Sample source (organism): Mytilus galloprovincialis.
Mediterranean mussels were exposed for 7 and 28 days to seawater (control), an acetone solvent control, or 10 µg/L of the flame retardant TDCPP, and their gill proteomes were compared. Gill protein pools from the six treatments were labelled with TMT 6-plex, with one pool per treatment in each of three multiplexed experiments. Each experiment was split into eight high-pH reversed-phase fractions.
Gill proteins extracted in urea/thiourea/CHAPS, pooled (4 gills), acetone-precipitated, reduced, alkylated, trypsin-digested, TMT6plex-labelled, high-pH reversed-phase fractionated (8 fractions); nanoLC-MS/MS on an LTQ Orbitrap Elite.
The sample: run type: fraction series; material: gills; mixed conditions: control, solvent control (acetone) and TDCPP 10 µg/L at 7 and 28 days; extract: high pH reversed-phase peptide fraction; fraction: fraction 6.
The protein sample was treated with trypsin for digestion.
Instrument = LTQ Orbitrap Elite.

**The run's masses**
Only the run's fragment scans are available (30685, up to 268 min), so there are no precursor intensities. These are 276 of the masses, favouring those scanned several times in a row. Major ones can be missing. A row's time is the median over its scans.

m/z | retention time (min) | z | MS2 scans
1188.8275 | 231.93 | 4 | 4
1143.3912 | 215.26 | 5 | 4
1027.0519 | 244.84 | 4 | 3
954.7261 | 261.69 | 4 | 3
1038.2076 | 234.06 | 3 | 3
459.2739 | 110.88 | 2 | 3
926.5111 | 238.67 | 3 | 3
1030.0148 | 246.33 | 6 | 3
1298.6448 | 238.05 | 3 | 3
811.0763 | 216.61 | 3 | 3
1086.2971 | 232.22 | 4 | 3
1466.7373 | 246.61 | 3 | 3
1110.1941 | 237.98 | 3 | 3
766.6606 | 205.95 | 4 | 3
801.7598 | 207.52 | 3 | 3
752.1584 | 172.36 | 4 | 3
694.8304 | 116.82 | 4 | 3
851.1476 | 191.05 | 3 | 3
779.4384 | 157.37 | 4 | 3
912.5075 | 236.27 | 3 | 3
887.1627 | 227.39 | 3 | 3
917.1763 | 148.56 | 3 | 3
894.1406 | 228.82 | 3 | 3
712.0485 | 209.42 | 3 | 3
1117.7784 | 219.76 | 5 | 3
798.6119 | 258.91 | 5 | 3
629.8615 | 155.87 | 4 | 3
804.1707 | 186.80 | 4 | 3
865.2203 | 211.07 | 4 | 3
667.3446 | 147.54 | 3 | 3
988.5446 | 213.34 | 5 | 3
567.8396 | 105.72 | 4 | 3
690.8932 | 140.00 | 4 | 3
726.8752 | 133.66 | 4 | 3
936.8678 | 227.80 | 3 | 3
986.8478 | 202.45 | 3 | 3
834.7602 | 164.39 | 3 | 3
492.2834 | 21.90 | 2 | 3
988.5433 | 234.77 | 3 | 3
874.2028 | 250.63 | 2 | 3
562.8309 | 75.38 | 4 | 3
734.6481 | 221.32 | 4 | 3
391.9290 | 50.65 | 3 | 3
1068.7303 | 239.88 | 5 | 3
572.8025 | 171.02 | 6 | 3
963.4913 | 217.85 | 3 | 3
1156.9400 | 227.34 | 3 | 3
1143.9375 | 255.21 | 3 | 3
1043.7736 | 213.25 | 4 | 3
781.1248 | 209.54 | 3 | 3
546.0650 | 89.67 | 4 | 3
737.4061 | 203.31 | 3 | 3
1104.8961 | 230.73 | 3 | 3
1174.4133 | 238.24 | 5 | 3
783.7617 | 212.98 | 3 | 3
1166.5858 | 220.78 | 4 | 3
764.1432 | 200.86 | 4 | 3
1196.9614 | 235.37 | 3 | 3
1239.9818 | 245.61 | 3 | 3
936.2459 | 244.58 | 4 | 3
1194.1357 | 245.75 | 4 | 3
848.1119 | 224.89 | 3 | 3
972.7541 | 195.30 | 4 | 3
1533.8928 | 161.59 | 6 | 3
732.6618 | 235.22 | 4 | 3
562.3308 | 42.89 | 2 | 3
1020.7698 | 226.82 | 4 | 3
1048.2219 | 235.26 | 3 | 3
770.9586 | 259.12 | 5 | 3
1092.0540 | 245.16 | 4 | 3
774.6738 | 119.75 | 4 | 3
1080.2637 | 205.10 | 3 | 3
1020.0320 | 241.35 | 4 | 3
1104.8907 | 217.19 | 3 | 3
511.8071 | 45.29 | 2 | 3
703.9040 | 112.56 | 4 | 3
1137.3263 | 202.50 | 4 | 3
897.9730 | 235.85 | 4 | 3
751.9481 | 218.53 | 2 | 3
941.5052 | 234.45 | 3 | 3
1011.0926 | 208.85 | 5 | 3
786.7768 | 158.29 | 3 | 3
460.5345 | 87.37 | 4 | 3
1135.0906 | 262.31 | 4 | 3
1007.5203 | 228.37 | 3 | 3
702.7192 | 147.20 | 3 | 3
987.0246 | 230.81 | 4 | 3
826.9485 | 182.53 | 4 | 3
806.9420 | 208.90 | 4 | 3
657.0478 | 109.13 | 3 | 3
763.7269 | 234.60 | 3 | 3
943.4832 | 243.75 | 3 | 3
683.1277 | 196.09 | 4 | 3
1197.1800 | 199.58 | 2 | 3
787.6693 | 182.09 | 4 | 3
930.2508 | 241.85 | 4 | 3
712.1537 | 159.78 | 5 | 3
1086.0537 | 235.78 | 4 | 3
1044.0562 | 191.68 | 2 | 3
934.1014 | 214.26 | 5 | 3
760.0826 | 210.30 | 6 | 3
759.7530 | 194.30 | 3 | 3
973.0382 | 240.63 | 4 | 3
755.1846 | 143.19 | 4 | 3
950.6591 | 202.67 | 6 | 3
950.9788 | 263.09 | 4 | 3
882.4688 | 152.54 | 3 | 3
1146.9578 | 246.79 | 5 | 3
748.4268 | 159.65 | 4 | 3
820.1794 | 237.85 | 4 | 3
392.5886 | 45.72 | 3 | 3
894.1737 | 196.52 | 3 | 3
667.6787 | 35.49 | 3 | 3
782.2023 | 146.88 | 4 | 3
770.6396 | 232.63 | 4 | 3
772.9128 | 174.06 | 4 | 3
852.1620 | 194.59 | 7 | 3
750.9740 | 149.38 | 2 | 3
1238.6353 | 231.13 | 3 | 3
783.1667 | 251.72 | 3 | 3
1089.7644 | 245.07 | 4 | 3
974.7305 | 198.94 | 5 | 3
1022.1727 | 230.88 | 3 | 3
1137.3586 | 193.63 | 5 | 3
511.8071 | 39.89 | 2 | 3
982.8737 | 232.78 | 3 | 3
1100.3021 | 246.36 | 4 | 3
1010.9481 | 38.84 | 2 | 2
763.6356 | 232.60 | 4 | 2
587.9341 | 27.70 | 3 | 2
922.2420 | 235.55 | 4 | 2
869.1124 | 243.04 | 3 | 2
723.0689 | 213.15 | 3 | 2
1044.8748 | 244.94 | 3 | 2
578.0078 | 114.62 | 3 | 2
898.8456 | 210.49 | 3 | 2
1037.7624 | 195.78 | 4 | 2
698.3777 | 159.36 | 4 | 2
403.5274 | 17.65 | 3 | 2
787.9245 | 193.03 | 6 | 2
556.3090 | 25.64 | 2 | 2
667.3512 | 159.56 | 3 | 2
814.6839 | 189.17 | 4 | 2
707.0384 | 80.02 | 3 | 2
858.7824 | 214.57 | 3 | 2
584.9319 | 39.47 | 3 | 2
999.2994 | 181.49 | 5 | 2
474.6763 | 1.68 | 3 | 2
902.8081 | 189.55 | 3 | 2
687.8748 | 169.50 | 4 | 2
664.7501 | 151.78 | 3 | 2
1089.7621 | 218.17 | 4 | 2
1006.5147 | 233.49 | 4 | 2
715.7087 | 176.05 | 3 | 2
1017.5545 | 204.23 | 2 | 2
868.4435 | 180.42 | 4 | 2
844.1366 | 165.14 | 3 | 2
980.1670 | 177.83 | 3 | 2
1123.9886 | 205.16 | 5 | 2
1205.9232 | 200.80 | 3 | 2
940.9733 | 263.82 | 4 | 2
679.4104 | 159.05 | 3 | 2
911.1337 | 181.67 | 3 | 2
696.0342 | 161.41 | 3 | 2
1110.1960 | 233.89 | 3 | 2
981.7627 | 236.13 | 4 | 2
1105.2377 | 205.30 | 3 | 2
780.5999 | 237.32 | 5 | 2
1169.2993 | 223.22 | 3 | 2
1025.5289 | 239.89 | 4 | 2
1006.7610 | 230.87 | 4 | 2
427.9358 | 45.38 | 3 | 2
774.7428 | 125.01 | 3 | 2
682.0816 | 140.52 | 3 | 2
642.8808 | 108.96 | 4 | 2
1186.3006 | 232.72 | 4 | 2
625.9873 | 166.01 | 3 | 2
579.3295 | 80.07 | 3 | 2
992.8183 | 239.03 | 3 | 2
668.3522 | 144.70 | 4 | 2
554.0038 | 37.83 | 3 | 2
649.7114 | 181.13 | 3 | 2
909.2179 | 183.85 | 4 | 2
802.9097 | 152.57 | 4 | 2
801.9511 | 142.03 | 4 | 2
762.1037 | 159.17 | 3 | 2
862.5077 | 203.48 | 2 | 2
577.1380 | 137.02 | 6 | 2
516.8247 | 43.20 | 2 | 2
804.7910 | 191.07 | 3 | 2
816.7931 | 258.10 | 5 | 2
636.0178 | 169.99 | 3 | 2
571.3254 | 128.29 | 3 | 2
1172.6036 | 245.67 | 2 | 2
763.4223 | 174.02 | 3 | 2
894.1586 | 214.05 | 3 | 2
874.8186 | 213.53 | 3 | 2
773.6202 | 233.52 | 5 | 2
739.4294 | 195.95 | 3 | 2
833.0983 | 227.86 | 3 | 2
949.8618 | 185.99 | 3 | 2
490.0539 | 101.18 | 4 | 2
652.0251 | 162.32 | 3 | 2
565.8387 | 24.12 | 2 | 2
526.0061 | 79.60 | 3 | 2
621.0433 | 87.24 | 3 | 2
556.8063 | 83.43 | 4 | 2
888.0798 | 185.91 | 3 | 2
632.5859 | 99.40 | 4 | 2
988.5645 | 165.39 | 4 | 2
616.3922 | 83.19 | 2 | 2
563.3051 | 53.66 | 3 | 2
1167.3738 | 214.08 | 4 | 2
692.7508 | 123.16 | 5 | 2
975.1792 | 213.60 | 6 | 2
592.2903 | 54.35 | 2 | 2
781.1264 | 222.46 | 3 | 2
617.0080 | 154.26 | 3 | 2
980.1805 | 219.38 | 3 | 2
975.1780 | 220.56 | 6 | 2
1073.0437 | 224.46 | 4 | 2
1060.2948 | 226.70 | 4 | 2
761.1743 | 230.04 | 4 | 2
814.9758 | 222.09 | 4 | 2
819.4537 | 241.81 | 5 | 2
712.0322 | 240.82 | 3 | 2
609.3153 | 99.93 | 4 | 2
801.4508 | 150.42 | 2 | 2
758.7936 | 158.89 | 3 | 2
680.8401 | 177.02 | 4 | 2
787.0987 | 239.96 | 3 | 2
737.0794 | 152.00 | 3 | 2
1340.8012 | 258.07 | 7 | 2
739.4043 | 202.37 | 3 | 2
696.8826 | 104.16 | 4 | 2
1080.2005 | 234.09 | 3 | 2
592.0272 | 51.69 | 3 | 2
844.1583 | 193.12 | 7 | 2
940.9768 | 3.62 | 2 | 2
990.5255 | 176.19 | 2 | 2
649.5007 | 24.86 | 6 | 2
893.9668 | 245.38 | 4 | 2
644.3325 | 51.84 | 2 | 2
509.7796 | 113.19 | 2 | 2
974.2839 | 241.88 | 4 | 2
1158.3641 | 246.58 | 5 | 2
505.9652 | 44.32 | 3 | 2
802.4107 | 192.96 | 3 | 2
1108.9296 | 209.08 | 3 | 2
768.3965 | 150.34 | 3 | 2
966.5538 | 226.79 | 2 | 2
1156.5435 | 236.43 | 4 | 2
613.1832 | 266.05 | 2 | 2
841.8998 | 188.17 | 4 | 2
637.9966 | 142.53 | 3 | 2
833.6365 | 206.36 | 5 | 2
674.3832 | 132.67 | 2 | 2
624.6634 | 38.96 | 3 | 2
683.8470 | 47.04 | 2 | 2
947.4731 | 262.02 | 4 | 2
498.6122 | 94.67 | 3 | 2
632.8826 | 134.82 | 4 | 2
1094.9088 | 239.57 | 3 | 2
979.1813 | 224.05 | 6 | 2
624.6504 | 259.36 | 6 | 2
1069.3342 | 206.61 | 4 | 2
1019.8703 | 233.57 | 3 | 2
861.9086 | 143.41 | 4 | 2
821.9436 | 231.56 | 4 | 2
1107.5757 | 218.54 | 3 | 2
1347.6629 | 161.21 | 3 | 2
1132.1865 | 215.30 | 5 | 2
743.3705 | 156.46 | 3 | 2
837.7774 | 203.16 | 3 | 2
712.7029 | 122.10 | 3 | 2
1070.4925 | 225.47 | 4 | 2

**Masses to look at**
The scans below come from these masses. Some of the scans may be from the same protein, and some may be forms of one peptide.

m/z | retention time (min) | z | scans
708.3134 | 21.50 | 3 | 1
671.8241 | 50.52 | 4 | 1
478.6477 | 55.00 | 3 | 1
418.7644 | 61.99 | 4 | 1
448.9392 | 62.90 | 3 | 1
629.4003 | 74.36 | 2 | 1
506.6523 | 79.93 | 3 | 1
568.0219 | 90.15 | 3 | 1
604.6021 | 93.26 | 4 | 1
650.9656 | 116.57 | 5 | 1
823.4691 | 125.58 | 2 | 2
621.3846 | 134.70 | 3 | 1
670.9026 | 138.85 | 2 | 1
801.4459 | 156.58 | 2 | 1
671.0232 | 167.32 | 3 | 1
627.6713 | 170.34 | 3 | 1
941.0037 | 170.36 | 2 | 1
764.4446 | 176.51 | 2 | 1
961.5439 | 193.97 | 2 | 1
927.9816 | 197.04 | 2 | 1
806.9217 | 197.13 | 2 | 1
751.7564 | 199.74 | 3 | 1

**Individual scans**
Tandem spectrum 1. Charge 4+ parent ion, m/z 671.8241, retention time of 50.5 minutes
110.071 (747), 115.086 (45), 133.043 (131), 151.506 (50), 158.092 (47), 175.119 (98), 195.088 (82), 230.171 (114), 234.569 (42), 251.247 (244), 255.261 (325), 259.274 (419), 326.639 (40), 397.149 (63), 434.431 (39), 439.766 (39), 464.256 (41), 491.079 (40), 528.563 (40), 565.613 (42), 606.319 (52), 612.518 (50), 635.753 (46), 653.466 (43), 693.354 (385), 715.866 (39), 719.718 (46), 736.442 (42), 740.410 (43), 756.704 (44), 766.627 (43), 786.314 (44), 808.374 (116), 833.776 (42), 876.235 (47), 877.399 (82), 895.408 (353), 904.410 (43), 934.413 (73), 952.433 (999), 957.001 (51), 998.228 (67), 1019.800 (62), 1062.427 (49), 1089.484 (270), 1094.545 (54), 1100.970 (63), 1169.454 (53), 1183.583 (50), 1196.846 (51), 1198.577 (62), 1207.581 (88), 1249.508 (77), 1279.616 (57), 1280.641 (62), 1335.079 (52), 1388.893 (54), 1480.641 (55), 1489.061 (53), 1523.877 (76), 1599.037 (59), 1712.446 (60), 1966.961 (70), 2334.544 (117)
Peak labels: {"H immonium": 110.071, "C(cam) immonium": 133.043, "y1-NH3": 158.092, "y1": 175.119, "HG internal": 195.088, "tag ion": 230.171, "y6": 606.319, "y7": 693.354, "y8": 808.374, "y9-H2O": 877.399, "y9": 895.408, "y10-H2O": 934.413, "y10": 952.433, "y11": 1089.484, "y12": 1249.508}
Interpretation: [TMT6plex]-FGK[TMT6plex]DNTENAC[Carbamidomethyl]HGSDSTTSAAR 90%

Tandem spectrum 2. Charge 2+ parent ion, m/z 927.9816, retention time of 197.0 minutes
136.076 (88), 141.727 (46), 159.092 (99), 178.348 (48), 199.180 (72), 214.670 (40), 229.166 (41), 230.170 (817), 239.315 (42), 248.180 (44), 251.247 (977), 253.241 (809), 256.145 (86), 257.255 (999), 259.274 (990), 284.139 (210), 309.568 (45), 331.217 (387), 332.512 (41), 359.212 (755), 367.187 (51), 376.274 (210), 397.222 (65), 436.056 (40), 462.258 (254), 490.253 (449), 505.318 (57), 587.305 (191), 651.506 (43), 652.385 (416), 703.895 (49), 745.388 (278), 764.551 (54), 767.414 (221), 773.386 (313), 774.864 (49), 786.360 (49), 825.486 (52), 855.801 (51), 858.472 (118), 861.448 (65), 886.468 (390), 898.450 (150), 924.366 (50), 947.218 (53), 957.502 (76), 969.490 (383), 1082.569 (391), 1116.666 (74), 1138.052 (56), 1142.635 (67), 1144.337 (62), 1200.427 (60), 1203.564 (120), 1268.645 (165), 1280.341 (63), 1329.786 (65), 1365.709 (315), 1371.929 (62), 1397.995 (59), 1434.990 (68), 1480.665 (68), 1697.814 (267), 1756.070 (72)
Peak labels: {"W immonium": 159.092, "tag ion": 230.170, "PW-CO internal": 256.145, "PW internal": 284.139, "a1": 331.217, "b1": 359.212, "y1": 376.274, "PWL internal": 397.222, "a2": 462.258, "b2": 490.253, "y2": 505.318, "b3": 587.305, "y3": 652.385, "a4": 745.388, "y4": 767.414, "b4": 773.386, "a5": 858.472, "b5": 886.468, "y5": 898.450, "b6": 957.502, "y6": 969.490, "y7": 1082.569, "b8": 1203.564, "y8": 1268.645, "y9": 1365.709}
Interpretation: [TMT6plex]-EMPWLAMDFEK[TMT6plex] 99%

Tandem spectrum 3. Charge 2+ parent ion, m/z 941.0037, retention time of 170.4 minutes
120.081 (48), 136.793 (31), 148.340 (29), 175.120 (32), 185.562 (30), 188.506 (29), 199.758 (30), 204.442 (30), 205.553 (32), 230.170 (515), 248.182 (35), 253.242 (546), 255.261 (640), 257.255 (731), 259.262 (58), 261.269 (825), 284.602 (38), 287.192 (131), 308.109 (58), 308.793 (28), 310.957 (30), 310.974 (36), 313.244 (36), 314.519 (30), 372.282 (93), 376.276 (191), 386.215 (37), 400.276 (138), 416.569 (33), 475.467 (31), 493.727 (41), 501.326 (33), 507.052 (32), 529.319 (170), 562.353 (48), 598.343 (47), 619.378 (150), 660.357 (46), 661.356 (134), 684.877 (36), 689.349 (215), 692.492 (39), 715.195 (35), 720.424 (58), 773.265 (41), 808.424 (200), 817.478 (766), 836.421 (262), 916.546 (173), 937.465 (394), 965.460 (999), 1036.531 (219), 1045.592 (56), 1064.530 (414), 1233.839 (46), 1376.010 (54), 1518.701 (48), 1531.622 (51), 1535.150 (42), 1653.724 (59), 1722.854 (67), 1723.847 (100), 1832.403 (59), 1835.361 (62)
Peak labels: {"F immonium": 120.081, "tag ion": 230.170, "b1": 287.192, "C[Carbamidomethyl]F internal": 308.109, "a2": 372.282, "y1": 376.276, "b2": 400.276, "a3": 501.326, "b3": 529.319, "y2": 562.353, "y3": 619.378, "a4": 661.356, "b4": 689.349, "y4": 720.424, "a5": 808.424, "y5": 817.478, "b5": 836.421, "y6": 916.546, "a6": 937.465, "b6": 965.460, "a7": 1036.531, "y7": 1045.592, "b7": 1064.530}
Interpretation: [TMT6plex]-GLEC[Carbamidomethyl]FEVPTGWK[TMT6plex] 99%

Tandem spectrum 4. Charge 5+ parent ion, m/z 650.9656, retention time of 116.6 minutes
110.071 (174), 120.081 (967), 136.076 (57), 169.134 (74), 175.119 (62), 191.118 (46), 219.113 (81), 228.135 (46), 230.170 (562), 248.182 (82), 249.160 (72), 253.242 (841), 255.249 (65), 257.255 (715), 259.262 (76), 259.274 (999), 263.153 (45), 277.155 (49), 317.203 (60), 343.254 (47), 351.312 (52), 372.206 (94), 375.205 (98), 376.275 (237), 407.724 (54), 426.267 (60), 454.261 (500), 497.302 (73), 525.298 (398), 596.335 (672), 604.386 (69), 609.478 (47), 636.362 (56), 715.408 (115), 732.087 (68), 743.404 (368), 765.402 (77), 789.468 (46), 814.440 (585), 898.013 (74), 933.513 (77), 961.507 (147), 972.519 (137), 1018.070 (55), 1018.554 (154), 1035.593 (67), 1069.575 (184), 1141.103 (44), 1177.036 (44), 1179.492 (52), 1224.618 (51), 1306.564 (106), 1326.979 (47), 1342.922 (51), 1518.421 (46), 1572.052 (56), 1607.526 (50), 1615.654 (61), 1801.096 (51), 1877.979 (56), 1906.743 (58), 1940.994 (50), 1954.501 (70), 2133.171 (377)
Peak labels: {"H immonium": 110.071, "F immonium": 120.081, "AF-CO internal": 191.118, "AF internal": 219.113, "tag ion": 230.170, "b3++": 263.153, "b1": 317.203, "b5++": 372.206, "y1": 376.275, "b6++": 407.724, "a2": 426.267, "b2": 454.261, "a3": 497.302, "b3": 525.298, "b4": 596.335, "y3": 636.362, "a5": 715.408, "b5": 743.404, "y4": 765.402, "b6": 814.440, "a7": 933.513, "b7": 961.507}
Interpretation: [TMT6plex]-SHAAFAFPPVSSK[TMT6plex]EDK[TMT6plex]VEMEK[TMT6plex] 99%

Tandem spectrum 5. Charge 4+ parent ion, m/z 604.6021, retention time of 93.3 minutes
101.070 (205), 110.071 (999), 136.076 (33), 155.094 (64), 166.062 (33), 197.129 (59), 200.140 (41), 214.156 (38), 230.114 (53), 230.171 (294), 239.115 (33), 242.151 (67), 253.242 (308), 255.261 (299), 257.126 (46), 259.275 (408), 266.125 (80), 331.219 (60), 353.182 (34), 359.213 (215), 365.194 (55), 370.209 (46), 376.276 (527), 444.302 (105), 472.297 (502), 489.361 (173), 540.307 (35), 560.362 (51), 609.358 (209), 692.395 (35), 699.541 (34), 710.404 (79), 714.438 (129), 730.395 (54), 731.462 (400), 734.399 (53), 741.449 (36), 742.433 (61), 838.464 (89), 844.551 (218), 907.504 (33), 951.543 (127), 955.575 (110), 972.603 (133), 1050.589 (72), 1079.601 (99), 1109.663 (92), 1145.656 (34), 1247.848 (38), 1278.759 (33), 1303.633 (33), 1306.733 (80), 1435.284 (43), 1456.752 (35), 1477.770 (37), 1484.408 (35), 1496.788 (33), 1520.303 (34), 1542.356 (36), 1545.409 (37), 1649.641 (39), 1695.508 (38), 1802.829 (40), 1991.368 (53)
Peak labels: {"Q immonium": 101.070, "H immonium": 110.071, "QL-CO internal": 214.156, "TQ internal": 230.114, "tag ion": 230.171, "HT internal": 239.115, "QL internal": 242.151, "QQ internal": 257.126, "HQ internal": 266.125, "a1": 331.219, "b1": 359.213, "QVH internal": 365.194, "QLQ internal": 370.209, "y1": 376.276, "a2": 444.302, "b2": 472.297, "y2": 489.361, "b7++": 540.307, "b3": 609.358, "b4-H2O": 692.395, "b4": 710.404, "y4-NH3": 714.438, "y4": 731.462, "b5": 838.464, "y5": 844.551, "b6": 951.543, "y6-NH3": 955.575, "y6": 972.603, "b7": 1079.601, "y7": 1109.663, "b9": 1306.733}
Interpretation: [TMT6plex]-EIHTQLQQVHQIQNIK[TMT6plex] 99%

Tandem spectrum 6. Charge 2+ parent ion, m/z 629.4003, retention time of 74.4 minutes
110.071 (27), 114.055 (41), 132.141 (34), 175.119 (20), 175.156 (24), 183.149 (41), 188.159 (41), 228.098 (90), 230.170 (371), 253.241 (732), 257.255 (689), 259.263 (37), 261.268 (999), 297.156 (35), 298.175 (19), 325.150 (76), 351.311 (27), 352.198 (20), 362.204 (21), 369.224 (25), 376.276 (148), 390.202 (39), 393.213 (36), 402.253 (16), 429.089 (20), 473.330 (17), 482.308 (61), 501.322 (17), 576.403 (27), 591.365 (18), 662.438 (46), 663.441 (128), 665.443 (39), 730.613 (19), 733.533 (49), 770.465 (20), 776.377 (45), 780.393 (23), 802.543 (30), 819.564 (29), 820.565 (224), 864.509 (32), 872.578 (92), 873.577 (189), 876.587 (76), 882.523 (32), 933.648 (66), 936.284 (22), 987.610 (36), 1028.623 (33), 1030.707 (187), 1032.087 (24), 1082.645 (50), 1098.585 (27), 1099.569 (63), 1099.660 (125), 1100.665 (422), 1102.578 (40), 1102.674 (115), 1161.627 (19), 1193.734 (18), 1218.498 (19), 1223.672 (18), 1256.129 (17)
Peak labels: {"b1": 114.055, "b2": 228.098, "tag ion": 230.170, "a3": 297.156, "b3": 325.150, "y1": 376.276, "y2": 733.533, "y3": 820.565, "b6-H2O": 864.509, "b6": 882.523, "y4": 933.648, "y5": 1030.707}
Interpretation: [Acetyl]-ANPISK[TMT6plex]K[TMT6plex] 99%

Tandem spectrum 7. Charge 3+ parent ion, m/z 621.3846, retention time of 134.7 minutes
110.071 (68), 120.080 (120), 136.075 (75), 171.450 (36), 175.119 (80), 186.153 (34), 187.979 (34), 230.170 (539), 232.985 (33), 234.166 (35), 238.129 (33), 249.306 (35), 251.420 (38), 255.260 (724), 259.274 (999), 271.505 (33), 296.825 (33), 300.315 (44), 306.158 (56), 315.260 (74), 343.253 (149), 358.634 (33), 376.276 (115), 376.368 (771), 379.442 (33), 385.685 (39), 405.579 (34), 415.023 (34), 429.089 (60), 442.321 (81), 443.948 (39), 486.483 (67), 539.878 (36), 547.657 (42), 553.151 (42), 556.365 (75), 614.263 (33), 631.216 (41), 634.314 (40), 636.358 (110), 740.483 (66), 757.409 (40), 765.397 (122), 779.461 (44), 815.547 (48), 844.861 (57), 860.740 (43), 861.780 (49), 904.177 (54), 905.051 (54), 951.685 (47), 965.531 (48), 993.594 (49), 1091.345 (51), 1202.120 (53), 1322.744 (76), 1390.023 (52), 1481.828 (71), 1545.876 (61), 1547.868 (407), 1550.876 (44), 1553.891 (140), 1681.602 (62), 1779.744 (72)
Peak labels: {"tag ion": 230.170, "a1": 315.260, "b1": 343.253, "y1": 376.276, "b2": 442.321, "b3": 556.365, "y3": 636.358, "b5": 740.483, "y4": 765.397}
Interpretation: [TMT6plex]-LVNAIK[TMT6plex]EMEK[TMT6plex] 90%

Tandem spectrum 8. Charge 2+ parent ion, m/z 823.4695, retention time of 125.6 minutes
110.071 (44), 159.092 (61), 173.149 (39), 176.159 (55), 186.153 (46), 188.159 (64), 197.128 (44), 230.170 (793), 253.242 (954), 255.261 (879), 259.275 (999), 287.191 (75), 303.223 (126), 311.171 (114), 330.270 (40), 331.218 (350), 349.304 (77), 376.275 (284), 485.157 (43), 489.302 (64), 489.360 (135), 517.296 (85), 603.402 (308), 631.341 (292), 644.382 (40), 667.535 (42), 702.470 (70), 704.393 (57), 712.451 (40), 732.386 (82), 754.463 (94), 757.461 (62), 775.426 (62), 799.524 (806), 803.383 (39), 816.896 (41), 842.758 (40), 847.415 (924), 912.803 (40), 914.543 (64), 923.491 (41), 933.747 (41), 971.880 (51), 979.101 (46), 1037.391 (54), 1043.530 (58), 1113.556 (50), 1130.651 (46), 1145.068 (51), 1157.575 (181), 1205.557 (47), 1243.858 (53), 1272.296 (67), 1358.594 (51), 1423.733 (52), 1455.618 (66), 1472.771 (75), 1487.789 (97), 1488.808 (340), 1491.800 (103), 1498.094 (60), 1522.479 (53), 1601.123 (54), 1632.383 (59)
Peak labels: {"W immonium": 159.092, "tag ion": 230.170, "a1": 303.223, "PVN internal": 311.171, "b1": 331.218, "y1": 376.275, "a2": 489.302, "y2": 489.360, "b2": 517.296, "y3": 603.402, "b3": 631.341, "y4": 702.470, "a4": 704.393, "b4": 732.386, "y5": 799.524, "b5": 847.415, "y6": 914.543, "b7": 1043.530, "b8": 1157.575}
Interpretation: [TMT6plex]-TWNTDPVNIK[TMT6plex] 99%

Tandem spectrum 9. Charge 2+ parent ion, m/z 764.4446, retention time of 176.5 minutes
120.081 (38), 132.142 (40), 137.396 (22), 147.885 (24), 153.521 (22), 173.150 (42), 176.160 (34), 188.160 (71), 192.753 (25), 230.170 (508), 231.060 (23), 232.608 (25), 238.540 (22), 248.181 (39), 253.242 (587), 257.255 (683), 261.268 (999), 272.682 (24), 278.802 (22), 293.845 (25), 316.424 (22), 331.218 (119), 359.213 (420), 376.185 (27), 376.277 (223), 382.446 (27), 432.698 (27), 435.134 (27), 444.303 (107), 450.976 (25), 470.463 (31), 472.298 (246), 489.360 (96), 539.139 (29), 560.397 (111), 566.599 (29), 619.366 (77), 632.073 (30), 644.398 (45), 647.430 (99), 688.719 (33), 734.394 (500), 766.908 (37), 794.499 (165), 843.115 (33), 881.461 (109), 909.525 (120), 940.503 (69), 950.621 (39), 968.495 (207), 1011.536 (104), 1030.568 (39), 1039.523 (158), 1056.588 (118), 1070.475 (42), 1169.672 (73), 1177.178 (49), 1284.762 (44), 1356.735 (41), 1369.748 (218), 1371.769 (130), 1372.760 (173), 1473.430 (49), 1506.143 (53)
Peak labels: {"F immonium": 120.081, "tag ion": 230.170, "a1": 331.218, "b1": 359.213, "IFD internal": 376.185, "y1": 376.277, "a2": 444.303, "b2": 472.298, "y2": 489.360, "y3": 560.397, "b3": 619.366, "y4": 647.430, "b4": 734.394, "y5": 794.499, "b5": 881.461, "y6": 909.525, "a6": 940.503, "b6": 968.495, "a7": 1011.536, "b7": 1039.523, "y7": 1056.588, "y8": 1169.672}
Interpretation: [TMT6plex]-EIFDFSAIK[TMT6plex] 99%

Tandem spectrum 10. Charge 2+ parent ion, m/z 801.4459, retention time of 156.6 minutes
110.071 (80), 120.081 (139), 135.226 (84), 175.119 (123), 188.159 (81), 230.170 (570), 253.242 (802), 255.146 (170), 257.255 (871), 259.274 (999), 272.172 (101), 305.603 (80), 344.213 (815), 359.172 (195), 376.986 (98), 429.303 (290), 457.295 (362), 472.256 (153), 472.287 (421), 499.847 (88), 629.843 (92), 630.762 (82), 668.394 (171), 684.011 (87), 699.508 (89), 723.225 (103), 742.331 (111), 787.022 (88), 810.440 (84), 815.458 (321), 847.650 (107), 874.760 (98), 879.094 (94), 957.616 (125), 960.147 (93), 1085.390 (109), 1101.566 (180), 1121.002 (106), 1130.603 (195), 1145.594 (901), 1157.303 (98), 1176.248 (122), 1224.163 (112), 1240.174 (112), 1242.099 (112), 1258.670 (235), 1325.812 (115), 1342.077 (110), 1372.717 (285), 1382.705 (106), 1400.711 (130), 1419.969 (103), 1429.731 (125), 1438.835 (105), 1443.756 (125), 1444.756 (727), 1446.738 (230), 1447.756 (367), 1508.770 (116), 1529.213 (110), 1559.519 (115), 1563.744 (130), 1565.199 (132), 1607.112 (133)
Peak labels: {"F immonium": 120.081, "y1": 175.119, "tag ion": 230.170, "y2-NH3": 255.146, "y2": 272.172, "b1": 344.213, "PNF internal": 359.172, "a2": 429.303, "b2": 457.295, "LPNF internal": 472.256, "y4": 472.287, "y11++": 629.843, "b4": 668.394, "b5": 815.458, "b8": 1130.603, "y10": 1145.594, "y11": 1258.670}
Interpretation: [TMT6plex]-NLPNFISDVTPR 99%

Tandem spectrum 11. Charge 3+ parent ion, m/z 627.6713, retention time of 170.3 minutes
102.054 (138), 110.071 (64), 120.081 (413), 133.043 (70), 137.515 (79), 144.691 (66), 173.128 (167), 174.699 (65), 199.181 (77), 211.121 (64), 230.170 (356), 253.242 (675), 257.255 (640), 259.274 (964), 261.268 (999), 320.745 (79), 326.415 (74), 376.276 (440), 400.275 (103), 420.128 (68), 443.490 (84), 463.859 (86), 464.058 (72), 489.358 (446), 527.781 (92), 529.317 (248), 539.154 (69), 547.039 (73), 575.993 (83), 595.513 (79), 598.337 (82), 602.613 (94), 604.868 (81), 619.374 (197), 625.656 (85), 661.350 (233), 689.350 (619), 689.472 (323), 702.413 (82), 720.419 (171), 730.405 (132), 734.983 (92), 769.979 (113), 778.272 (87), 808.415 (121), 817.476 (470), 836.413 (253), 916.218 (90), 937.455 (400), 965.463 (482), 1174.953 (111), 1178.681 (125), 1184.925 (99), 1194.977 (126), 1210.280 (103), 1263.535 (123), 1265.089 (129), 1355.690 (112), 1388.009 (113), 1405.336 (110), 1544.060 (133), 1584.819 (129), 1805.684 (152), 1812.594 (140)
The same neutral mass as scan 3, in a different charge state and at about the same time. The peaks in common include scan 3's b3, b4, b5, b6, y1, y3, y4 and y5.
Peak labels: {"E immonium": 102.054, "F immonium": 120.081, "C(cam) immonium": 133.043, "tag ion": 230.170, "y1": 376.276, "b2": 400.275, "b3": 529.317, "y3": 619.374, "a4": 661.350, "b4": 689.350, "y4-H2O": 702.413, "y4": 720.419, "y5": 817.476, "b5": 836.413, "b6": 965.463}
Interpretation: [TMT6plex]-GLEC[Carbamidomethyl]FEVPTGWK[TMT6plex] 99%

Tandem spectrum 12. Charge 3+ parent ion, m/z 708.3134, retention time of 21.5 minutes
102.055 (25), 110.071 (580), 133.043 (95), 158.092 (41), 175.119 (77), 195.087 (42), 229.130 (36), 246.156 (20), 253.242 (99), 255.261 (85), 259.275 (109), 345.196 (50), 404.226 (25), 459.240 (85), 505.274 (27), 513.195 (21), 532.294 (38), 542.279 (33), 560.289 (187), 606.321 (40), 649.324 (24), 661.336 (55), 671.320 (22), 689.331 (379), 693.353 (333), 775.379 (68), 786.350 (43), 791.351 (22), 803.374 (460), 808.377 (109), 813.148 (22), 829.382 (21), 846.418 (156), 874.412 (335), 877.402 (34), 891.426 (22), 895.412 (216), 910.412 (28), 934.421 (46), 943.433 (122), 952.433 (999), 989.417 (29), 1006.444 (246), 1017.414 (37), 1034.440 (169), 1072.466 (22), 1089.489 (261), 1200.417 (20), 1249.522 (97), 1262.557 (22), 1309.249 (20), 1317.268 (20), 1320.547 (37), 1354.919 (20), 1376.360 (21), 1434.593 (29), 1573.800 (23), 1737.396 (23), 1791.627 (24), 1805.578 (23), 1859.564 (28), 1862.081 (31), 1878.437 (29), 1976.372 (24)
Compared with scan 1, this peptide measures about 561.35 Da lighter. Shared peaks include that scan's y1, y6, y7, y8, y9, y10, y11 and y12.
Peak labels: {"E immonium": 102.055, "H immonium": 110.071, "C(cam) immonium": 133.043, "y1-NH3": 158.092, "y1": 175.119, "HG internal": 195.087, "y2-NH3": 229.130, "y2": 246.156, "b1": 345.196, "y4": 404.226, "b2": 459.240, "y5": 505.274, "a3": 532.294, "b3-H2O": 542.279, "b3": 560.289, "y6": 606.321, "a4": 661.336, "b4-H2O": 671.320, "b4": 689.331, "y7": 693.353, "a5": 775.379, "b5-NH3": 786.350, "y8-NH3": 791.351, "b5": 803.374, "y8": 808.377, "a6": 846.418, "b6": 874.412, "y9-H2O": 877.402, "y9": 895.412, "y10-H2O": 934.421, "y10": 952.433, "a7": 1006.444, "b7-NH3": 1017.414, "b7": 1034.440, "y11-NH3": 1072.466, "y11": 1089.489, "y12": 1249.522, "y14": 1434.593}
Interpretation: [TMT6plex]-DNTENAC[Carbamidomethyl]HGSDSTTSAAR 99%

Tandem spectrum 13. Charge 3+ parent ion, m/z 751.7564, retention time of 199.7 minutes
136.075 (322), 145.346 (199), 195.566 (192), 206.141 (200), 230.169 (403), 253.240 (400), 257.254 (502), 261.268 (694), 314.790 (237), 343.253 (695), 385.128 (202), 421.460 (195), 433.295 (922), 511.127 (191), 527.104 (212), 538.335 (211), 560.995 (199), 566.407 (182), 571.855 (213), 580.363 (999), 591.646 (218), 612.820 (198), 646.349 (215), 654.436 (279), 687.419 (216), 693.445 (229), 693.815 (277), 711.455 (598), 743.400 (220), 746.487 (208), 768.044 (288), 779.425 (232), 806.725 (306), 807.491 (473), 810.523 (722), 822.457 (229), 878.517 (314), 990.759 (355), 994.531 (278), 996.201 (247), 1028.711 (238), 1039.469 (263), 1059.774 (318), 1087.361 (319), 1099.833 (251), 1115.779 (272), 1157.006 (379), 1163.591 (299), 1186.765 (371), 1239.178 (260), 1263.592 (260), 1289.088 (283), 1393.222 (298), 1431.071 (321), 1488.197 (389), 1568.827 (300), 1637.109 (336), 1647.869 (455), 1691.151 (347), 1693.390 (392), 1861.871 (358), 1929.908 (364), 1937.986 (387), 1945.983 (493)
Peak labels: {"Y immonium": 136.075, "tag ion": 230.169, "b1": 343.253, "y2": 433.295, "y3": 580.363, "b4": 654.436, "y4": 693.445, "b5": 711.455, "y5": 807.491, "b6": 810.523, "y6": 878.517}
Interpretation: [TMT6plex]-IPITGVYDDATANLFGK[TMT6plex] 99%

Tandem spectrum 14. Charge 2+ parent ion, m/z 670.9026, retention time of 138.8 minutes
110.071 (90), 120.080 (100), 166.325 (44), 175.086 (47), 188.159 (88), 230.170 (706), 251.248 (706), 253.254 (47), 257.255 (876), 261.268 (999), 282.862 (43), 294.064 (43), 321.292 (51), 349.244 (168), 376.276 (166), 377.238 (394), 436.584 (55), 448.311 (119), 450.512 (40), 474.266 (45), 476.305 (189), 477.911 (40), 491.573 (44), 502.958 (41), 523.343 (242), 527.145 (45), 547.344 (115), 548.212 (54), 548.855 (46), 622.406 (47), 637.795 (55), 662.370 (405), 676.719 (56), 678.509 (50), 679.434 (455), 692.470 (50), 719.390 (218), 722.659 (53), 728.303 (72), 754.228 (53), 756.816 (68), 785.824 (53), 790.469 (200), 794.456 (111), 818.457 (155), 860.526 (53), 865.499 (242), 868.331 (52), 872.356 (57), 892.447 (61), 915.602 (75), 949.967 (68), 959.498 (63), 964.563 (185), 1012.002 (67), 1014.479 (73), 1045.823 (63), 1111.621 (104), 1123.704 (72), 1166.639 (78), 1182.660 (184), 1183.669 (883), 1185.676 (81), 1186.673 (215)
Peak labels: {"F immonium": 120.080, "tag ion": 230.170, "a1": 349.244, "y1": 376.276, "b1": 377.238, "a2": 448.311, "y7-NH3++": 474.266, "b2": 476.305, "y2": 523.343, "b3": 547.344, "y3": 622.406, "b4": 662.370, "y4": 679.434, "b5": 719.390, "a6": 790.469, "y5": 794.456, "b6": 818.457, "y6": 865.499, "y7": 964.563}
Interpretation: [TMT6plex]-FVADGVFK[TMT6plex] 99%

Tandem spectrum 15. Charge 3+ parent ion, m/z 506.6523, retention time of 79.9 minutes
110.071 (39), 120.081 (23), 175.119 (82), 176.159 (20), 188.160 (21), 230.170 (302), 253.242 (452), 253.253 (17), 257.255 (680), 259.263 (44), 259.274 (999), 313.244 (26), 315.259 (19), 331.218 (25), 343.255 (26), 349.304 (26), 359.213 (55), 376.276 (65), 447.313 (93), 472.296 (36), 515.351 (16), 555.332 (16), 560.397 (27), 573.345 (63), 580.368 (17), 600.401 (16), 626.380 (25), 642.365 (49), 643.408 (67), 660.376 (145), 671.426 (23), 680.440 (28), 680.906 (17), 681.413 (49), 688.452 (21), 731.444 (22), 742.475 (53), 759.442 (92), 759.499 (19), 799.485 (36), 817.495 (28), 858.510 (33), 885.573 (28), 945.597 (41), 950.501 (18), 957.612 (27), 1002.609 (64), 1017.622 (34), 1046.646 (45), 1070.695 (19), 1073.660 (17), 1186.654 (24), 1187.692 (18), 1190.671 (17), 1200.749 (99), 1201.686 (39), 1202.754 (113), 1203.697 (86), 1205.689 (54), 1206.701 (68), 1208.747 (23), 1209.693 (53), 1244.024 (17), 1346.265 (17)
Peak labels: {"y1": 175.119, "tag ion": 230.170, "a1": 331.218, "b1": 359.213, "b2": 472.296, "y2-NH3": 515.351, "b3-H2O": 555.332, "b3": 573.345, "y8++": 580.368, "b4-H2O": 642.365, "y3-NH3": 643.408, "b4": 660.376, "a5": 731.444, "y4-NH3": 742.475, "b5": 759.442, "y4": 759.499, "b6": 858.510, "y6": 945.597, "y7": 1046.646}
Interpretation: [TMT6plex]-ELTSVVQK[TMT6plex]R 99%

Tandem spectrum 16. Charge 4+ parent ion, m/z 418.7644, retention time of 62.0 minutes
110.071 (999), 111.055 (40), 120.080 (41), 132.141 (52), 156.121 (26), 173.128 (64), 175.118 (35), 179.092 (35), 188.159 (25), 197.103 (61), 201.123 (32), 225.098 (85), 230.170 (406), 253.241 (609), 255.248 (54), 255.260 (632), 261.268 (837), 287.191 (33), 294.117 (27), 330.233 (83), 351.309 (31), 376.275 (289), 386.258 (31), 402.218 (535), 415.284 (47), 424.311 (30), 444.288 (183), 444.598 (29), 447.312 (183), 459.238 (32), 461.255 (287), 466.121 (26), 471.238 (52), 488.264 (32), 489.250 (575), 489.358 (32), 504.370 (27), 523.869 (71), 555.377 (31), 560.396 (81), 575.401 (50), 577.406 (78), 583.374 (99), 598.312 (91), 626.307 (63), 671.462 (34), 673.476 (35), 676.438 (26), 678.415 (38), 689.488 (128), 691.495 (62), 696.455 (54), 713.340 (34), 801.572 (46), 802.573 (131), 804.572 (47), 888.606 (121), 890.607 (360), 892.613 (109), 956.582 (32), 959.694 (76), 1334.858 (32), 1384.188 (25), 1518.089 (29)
Peak labels: {"H immonium": 110.071, "tag ion": 230.170, "b1": 287.191, "y1": 376.275, "b2": 402.218, "a3": 461.255, "b3-H2O": 471.238, "b3": 489.250, "y5++": 523.869, "a4": 598.312, "b4": 626.307, "SLLK[TMT6plex] internal": 671.462, "b5": 713.340, "y4": 959.694}
Interpretation: [TMT6plex]-GDSHSLLK[TMT6plex]K[TMT6plex] 98%

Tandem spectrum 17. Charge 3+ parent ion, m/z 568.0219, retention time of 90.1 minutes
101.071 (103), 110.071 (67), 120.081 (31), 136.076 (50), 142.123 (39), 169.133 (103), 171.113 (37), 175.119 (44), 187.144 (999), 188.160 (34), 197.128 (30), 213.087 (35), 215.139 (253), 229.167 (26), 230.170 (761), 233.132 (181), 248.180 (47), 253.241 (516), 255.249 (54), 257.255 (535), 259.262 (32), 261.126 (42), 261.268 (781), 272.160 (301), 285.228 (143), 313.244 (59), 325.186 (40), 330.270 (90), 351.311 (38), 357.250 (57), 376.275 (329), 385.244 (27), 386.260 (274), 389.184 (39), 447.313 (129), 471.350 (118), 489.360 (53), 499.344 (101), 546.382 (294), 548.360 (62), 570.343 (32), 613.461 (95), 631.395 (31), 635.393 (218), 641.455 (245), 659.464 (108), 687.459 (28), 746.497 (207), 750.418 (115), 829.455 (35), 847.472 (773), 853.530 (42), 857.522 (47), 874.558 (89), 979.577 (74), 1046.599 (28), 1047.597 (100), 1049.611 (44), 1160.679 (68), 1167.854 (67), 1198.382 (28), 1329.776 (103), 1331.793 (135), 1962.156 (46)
Peak labels: {"a2": 187.144, "b2-H2O": 197.128, "b2": 215.139, "tag ion": 230.170, "b3": 272.160, "a4": 357.250, "y1": 376.275, "b4": 385.244, "y2": 447.313, "y3": 548.360, "K[TMT6plex]PD internal": 570.343, "y4": 635.393, "GIIK[TMT6plex] internal": 641.455, "y5": 750.418, "y6-H2O": 829.455, "y6": 847.472}
Interpretation: TLGIIK[TMT6plex]PDSTAK[TMT6plex] 99%

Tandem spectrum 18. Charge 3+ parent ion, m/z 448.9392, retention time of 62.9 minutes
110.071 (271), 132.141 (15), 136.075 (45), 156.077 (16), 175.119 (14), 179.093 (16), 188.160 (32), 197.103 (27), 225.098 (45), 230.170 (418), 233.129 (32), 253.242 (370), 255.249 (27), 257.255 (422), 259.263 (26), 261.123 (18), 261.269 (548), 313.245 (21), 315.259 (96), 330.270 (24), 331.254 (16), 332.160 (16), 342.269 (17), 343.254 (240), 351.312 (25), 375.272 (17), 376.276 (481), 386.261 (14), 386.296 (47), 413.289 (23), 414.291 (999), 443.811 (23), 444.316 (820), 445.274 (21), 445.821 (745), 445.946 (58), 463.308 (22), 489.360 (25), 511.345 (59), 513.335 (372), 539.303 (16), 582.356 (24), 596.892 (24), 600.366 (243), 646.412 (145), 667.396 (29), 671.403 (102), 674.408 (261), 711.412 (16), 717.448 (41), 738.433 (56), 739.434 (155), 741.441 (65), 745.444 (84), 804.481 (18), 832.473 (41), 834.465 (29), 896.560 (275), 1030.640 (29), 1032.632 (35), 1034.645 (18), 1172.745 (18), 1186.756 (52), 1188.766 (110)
Peak labels: {"H immonium": 110.071, "Y immonium": 136.075, "SH-CO internal": 197.103, "SH internal": 225.098, "tag ion": 230.170, "PY-CO internal": 233.129, "PY internal": 261.123, "a1": 315.259, "APY internal": 332.160, "b1": 343.254, "y1": 376.276, "a2": 386.296, "b2": 414.291, "b3": 511.345, "y2": 513.335, "y3-H2O": 582.356, "y3": 600.366, "a4": 646.412, "y4": 671.403, "b4": 674.408, "a5": 717.448, "b5": 745.444, "a6": 804.481, "b6": 832.473, "y5": 834.465}
Interpretation: [TMT6plex]-IAPYASHK[TMT6plex] 99%

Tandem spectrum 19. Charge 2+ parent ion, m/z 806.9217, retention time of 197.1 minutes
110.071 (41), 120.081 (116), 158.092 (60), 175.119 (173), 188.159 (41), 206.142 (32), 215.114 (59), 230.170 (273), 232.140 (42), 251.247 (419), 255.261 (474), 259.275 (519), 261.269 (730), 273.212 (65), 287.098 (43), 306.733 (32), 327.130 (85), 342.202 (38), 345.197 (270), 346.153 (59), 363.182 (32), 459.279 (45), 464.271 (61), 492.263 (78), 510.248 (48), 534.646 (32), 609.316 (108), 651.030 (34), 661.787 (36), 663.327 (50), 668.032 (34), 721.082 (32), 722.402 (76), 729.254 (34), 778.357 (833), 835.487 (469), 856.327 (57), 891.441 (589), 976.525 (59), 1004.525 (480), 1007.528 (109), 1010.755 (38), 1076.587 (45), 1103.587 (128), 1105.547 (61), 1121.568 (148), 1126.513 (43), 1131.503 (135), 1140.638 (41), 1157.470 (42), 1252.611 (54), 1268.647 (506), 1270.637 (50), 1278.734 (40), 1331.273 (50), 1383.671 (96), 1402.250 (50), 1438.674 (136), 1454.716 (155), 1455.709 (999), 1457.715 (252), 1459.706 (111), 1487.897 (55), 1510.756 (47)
Peak labels: {"F immonium": 120.081, "y1-NH3": 158.092, "y1": 175.119, "y2-NH3": 215.114, "tag ion": 230.170, "y2": 232.140, "NGD internal": 287.098, "DLL internal": 342.202, "b1": 345.197, "y3-NH3": 346.153, "y3": 363.182, "a2": 464.271, "b2": 492.263, "y4": 510.248, "y5": 609.316, "b4": 663.327, "y6": 722.402, "b5": 778.357, "y7": 835.487, "b6": 891.441, "a7": 976.525, "b7": 1004.525, "y9": 1007.528, "b8": 1103.587, "y10": 1121.568, "y11": 1268.647}
Interpretation: [TMT6plex]-DFNGDLLVFMGR 99%

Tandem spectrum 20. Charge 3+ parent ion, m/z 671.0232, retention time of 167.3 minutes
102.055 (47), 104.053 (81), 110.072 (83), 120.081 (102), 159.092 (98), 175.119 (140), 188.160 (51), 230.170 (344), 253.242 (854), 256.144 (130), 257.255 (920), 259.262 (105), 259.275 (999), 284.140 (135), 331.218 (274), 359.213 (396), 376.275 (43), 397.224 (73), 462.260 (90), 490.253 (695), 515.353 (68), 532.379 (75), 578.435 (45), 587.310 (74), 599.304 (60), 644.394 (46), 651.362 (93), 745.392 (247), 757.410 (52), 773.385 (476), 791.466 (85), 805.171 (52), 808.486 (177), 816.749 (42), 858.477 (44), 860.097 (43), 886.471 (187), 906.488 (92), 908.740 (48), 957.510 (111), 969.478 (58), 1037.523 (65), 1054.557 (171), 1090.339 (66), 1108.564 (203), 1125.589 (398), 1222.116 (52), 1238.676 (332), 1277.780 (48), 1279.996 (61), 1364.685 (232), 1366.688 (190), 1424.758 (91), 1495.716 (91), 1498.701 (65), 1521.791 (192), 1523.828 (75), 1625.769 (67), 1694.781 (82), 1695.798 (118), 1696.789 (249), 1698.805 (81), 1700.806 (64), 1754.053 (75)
Compared with scan 2, the neutral mass is about 156.10 Da heavier. Shared peaks include that scan's b1, b2, b3, b4, b5 and b6. Shifted by that mass: that scan's y1 to 532.379 (y2 here), y3 to 808.486 (y4 here), y5 to 1054.557 (y6 here), y6 to 1125.589 (y7 here), y7 to 1238.676 (y8 here).
Peak labels: {"E immonium": 102.055, "M immonium": 104.053, "F immonium": 120.081, "W immonium": 159.092, "y1": 175.119, "tag ion": 230.170, "PW-CO internal": 256.144, "PW internal": 284.140, "b1": 359.213, "PWL internal": 397.224, "y5++": 462.260, "b2": 490.253, "y2-NH3": 515.353, "y2": 532.379, "b3": 587.310, "PWLAM internal": 599.304, "y3-NH3": 644.394, "a4": 745.392, "b4": 773.385, "y4-NH3": 791.466, "y4": 808.486, "a5": 858.477, "b5": 886.471, "y5-NH3": 906.488, "b6": 957.510, "y6-NH3": 1037.523, "y6": 1054.557, "y7-NH3": 1108.564, "y7": 1125.589, "y8": 1238.676, "y9": 1424.758}
Interpretation: [TMT6plex]-EMPWLAMDFEK[TMT6plex]R 99%

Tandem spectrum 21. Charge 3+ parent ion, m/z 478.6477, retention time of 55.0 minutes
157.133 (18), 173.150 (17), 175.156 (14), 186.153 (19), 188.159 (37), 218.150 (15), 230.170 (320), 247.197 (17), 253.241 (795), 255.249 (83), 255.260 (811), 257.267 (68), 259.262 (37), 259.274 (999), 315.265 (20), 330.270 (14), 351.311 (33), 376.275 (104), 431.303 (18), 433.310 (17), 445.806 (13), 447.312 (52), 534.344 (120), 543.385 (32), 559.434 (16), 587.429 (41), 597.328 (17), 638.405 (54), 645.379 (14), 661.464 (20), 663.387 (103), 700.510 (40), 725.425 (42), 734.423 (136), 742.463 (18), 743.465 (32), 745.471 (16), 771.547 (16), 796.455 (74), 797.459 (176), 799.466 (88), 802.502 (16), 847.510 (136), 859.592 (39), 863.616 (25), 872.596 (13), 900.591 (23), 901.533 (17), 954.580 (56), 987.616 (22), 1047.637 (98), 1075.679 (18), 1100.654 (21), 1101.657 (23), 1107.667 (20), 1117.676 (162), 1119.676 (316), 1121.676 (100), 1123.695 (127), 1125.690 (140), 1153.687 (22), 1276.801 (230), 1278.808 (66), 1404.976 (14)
Peak labels: {"tag ion": 230.170, "y1": 376.275, "y2": 447.312, "y3": 534.344, "a1": 559.434, "b1": 587.429, "y4-H2O": 645.379, "y4": 663.387, "b2": 700.510, "y5": 734.423, "b3": 771.547, "y6": 847.510, "a4": 872.596, "b4": 900.591, "b5": 987.616}
Interpretation: [TMT6plex]-K[TMT6plex]LAESAK[TMT6plex] 90%

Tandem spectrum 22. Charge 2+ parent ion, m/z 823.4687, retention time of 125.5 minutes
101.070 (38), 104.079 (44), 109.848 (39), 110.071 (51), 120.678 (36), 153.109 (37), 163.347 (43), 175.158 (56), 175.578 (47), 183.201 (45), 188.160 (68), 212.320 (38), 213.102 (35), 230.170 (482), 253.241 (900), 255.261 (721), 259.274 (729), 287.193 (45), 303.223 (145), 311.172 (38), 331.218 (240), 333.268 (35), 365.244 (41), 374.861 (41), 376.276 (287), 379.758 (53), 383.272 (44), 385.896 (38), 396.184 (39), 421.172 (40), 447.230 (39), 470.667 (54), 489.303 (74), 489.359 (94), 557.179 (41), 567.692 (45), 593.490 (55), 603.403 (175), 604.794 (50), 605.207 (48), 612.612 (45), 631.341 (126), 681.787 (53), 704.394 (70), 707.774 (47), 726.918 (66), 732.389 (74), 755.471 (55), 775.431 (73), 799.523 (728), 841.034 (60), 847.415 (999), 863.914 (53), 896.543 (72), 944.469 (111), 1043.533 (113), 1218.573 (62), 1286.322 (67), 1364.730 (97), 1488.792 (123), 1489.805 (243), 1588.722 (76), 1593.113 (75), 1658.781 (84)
Same precursor as scan 8 and at about the same time. Recurring here: that scan's b3, b4, b5, b7, y1, y2, y3 and y5.
Peak labels: {"tag ion": 230.170, "a1": 303.223, "PVN internal": 311.172, "b1": 331.218, "y1": 376.276, "a2": 489.303, "y2": 489.359, "y3": 603.403, "b3": 631.341, "a4": 704.394, "b4": 732.389, "y5": 799.523, "b5": 847.415, "y6-H2O": 896.543, "b6": 944.469, "b7": 1043.533}
Interpretation: [TMT6plex]-TWNTDPVNIK[TMT6plex] 99%

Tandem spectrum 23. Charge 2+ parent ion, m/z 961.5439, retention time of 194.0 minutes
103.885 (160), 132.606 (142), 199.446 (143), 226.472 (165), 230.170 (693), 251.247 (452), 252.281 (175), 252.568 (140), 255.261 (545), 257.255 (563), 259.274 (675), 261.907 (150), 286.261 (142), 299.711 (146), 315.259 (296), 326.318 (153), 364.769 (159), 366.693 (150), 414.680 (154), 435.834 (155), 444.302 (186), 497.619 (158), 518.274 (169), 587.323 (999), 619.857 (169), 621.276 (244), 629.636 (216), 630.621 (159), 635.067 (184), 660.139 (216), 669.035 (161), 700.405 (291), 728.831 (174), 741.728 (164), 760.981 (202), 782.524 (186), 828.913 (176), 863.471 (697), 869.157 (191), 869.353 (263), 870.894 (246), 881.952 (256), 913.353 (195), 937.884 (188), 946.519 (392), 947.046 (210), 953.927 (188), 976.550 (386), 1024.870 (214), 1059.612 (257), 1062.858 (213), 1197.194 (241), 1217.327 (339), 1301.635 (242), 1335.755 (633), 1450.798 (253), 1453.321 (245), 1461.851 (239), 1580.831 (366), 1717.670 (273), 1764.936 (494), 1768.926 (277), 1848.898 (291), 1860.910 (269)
Peak labels: {"tag ion": 230.170, "a1": 315.259, "a2": 444.302, "b3": 587.323, "b4": 700.405, "b5": 863.471, "y9": 946.519, "b6": 976.550, "y10": 1059.612, "y12": 1335.755, "y13": 1450.798}
Interpretation: [TMT6plex]-LEDLYIGSTVNILSR 90%

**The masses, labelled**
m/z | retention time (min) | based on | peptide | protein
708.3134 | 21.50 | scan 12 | [TMT6plex]-DNTENAC[Carbamidomethyl]HGSDSTTSAAR | Nucleoside-diphosphate kinase (A0A8B6C6M3)
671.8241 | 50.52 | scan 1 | [TMT6plex]-FGK[TMT6plex]DNTENAC[Carbamidomethyl]HGSDSTTSAAR | Nucleoside-diphosphate kinase (A0A8B6C6M3)
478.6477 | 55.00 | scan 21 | [TMT6plex]-K[TMT6plex]LAESAK[TMT6plex] | Citrate synthase (A0A8B6C153)
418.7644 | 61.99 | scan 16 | [TMT6plex]-GDSHSLLK[TMT6plex]K[TMT6plex] | Creatine kinase (A0A8B6CKS3)
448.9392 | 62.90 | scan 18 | [TMT6plex]-IAPYASHK[TMT6plex] | Pyruvate carboxylase (A0A8B6G4G5)
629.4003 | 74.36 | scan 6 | [Acetyl]-ANPISK[TMT6plex]K[TMT6plex] | 40S ribosomal protein S3 (A0A8B6DCE2)
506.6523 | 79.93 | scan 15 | [TMT6plex]-ELTSVVQK[TMT6plex]R | 40S ribosomal protein S3 (A0A8B6DCE2)
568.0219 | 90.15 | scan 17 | TLGIIK[TMT6plex]PDSTAK[TMT6plex] | Nucleoside-diphosphate kinase (A0A8B6C6M3)
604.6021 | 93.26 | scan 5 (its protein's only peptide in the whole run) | [TMT6plex]-EIHTQLQQVHQIQNIK[TMT6plex] | Translin (A0A8B6CUB2) (rests on one peptide)
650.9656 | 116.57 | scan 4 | [TMT6plex]-SHAAFAFPPVSSK[TMT6plex]EDK[TMT6plex]VEMEK[TMT6plex] | Creatine kinase (A0A8B6CKS3)
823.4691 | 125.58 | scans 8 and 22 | [TMT6plex]-TWNTDPVNIK[TMT6plex] | protein-disulfide reductase (A0A8B6C4N8)
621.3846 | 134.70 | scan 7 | [TMT6plex]-LVNAIK[TMT6plex]EMEK[TMT6plex] | Creatine kinase (A0A8B6CKS3)
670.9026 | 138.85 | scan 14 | [TMT6plex]-FVADGVFK[TMT6plex] | 40S ribosomal protein S3 (A0A8B6DCE2)
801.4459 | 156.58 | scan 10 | [TMT6plex]-NLPNFISDVTPR | WD repeat-containing protein 63 (A0A8B6FPZ4)
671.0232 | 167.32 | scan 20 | [TMT6plex]-EMPWLAMDFEK[TMT6plex]R | protein-disulfide reductase (A0A8B6C4N8)
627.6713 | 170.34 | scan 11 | [TMT6plex]-GLEC[Carbamidomethyl]FEVPTGWK[TMT6plex] | phosphoglucomutase (alpha-D-glucose-1,6-bisphosphate-dependent) (A0A8B6GQR1)
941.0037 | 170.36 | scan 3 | [TMT6plex]-GLEC[Carbamidomethyl]FEVPTGWK[TMT6plex] | phosphoglucomutase (alpha-D-glucose-1,6-bisphosphate-dependent) (A0A8B6GQR1)
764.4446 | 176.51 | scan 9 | [TMT6plex]-EIFDFSAIK[TMT6plex] | phosphoglucomutase (alpha-D-glucose-1,6-bisphosphate-dependent) (A0A8B6GQR1)
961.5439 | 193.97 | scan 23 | [TMT6plex]-LEDLYIGSTVNILSR | Nucleoside-diphosphate kinase (A0A8B6C6M3)
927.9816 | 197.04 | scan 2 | [TMT6plex]-EMPWLAMDFEK[TMT6plex] | protein-disulfide reductase (A0A8B6C4N8)
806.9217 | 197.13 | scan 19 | [TMT6plex]-DFNGDLLVFMGR | Matrix metalloproteinase-14 (Membrane-inserted) (A0A8B6GWE8)
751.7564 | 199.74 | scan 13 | [TMT6plex]-IPITGVYDDATANLFGK[TMT6plex] | Matrix metalloproteinase-14 (Membrane-inserted) (A0A8B6GWE8)

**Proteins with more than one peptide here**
- Scans 1, 12, 17 and 23: 4 peptides of Nucleoside-diphosphate kinase (MGAL_10B068071, A0A8B6C6M3). These scans cover residues 58-72, 95-106 and 197-217 of its 378 residues.
- Scans 2, 8, 20 and 22: 3 peptides of protein-disulfide reductase (MGAL_10B069306, A0A8B6C4N8). These scans cover residues 141-150 and 230-241 of its 459 residues.
- Scans 3, 9 and 11: 2 peptides of phosphoglucomutase (alpha-D-glucose-1,6-bisphosphate-dependent) (MGAL_10B086985, A0A8B6GQR1). These scans cover residues 199-207 and 304-315 of its 523 residues.
- Scans 4, 7 and 16: 3 peptides of Creatine kinase (MGAL_10B074657, A0A8B6CKS3). These scans cover residues 14-22, 123-143 and 472-481 of its 593 residues.
- Scans 6, 14 and 15: 3 peptides of 40S ribosomal protein S3 (MGAL_10B073729, A0A8B6DCE2). These scans cover residues 2-8, 11-18 and 68-76 of its 243 residues.
- Scans 13 and 19: 2 peptides of Matrix metalloproteinase-14 (Membrane-inserted) (MGAL_10B064187, A0A8B6GWE8). These scans cover residues 55-71 and 307-318 of its 488 residues.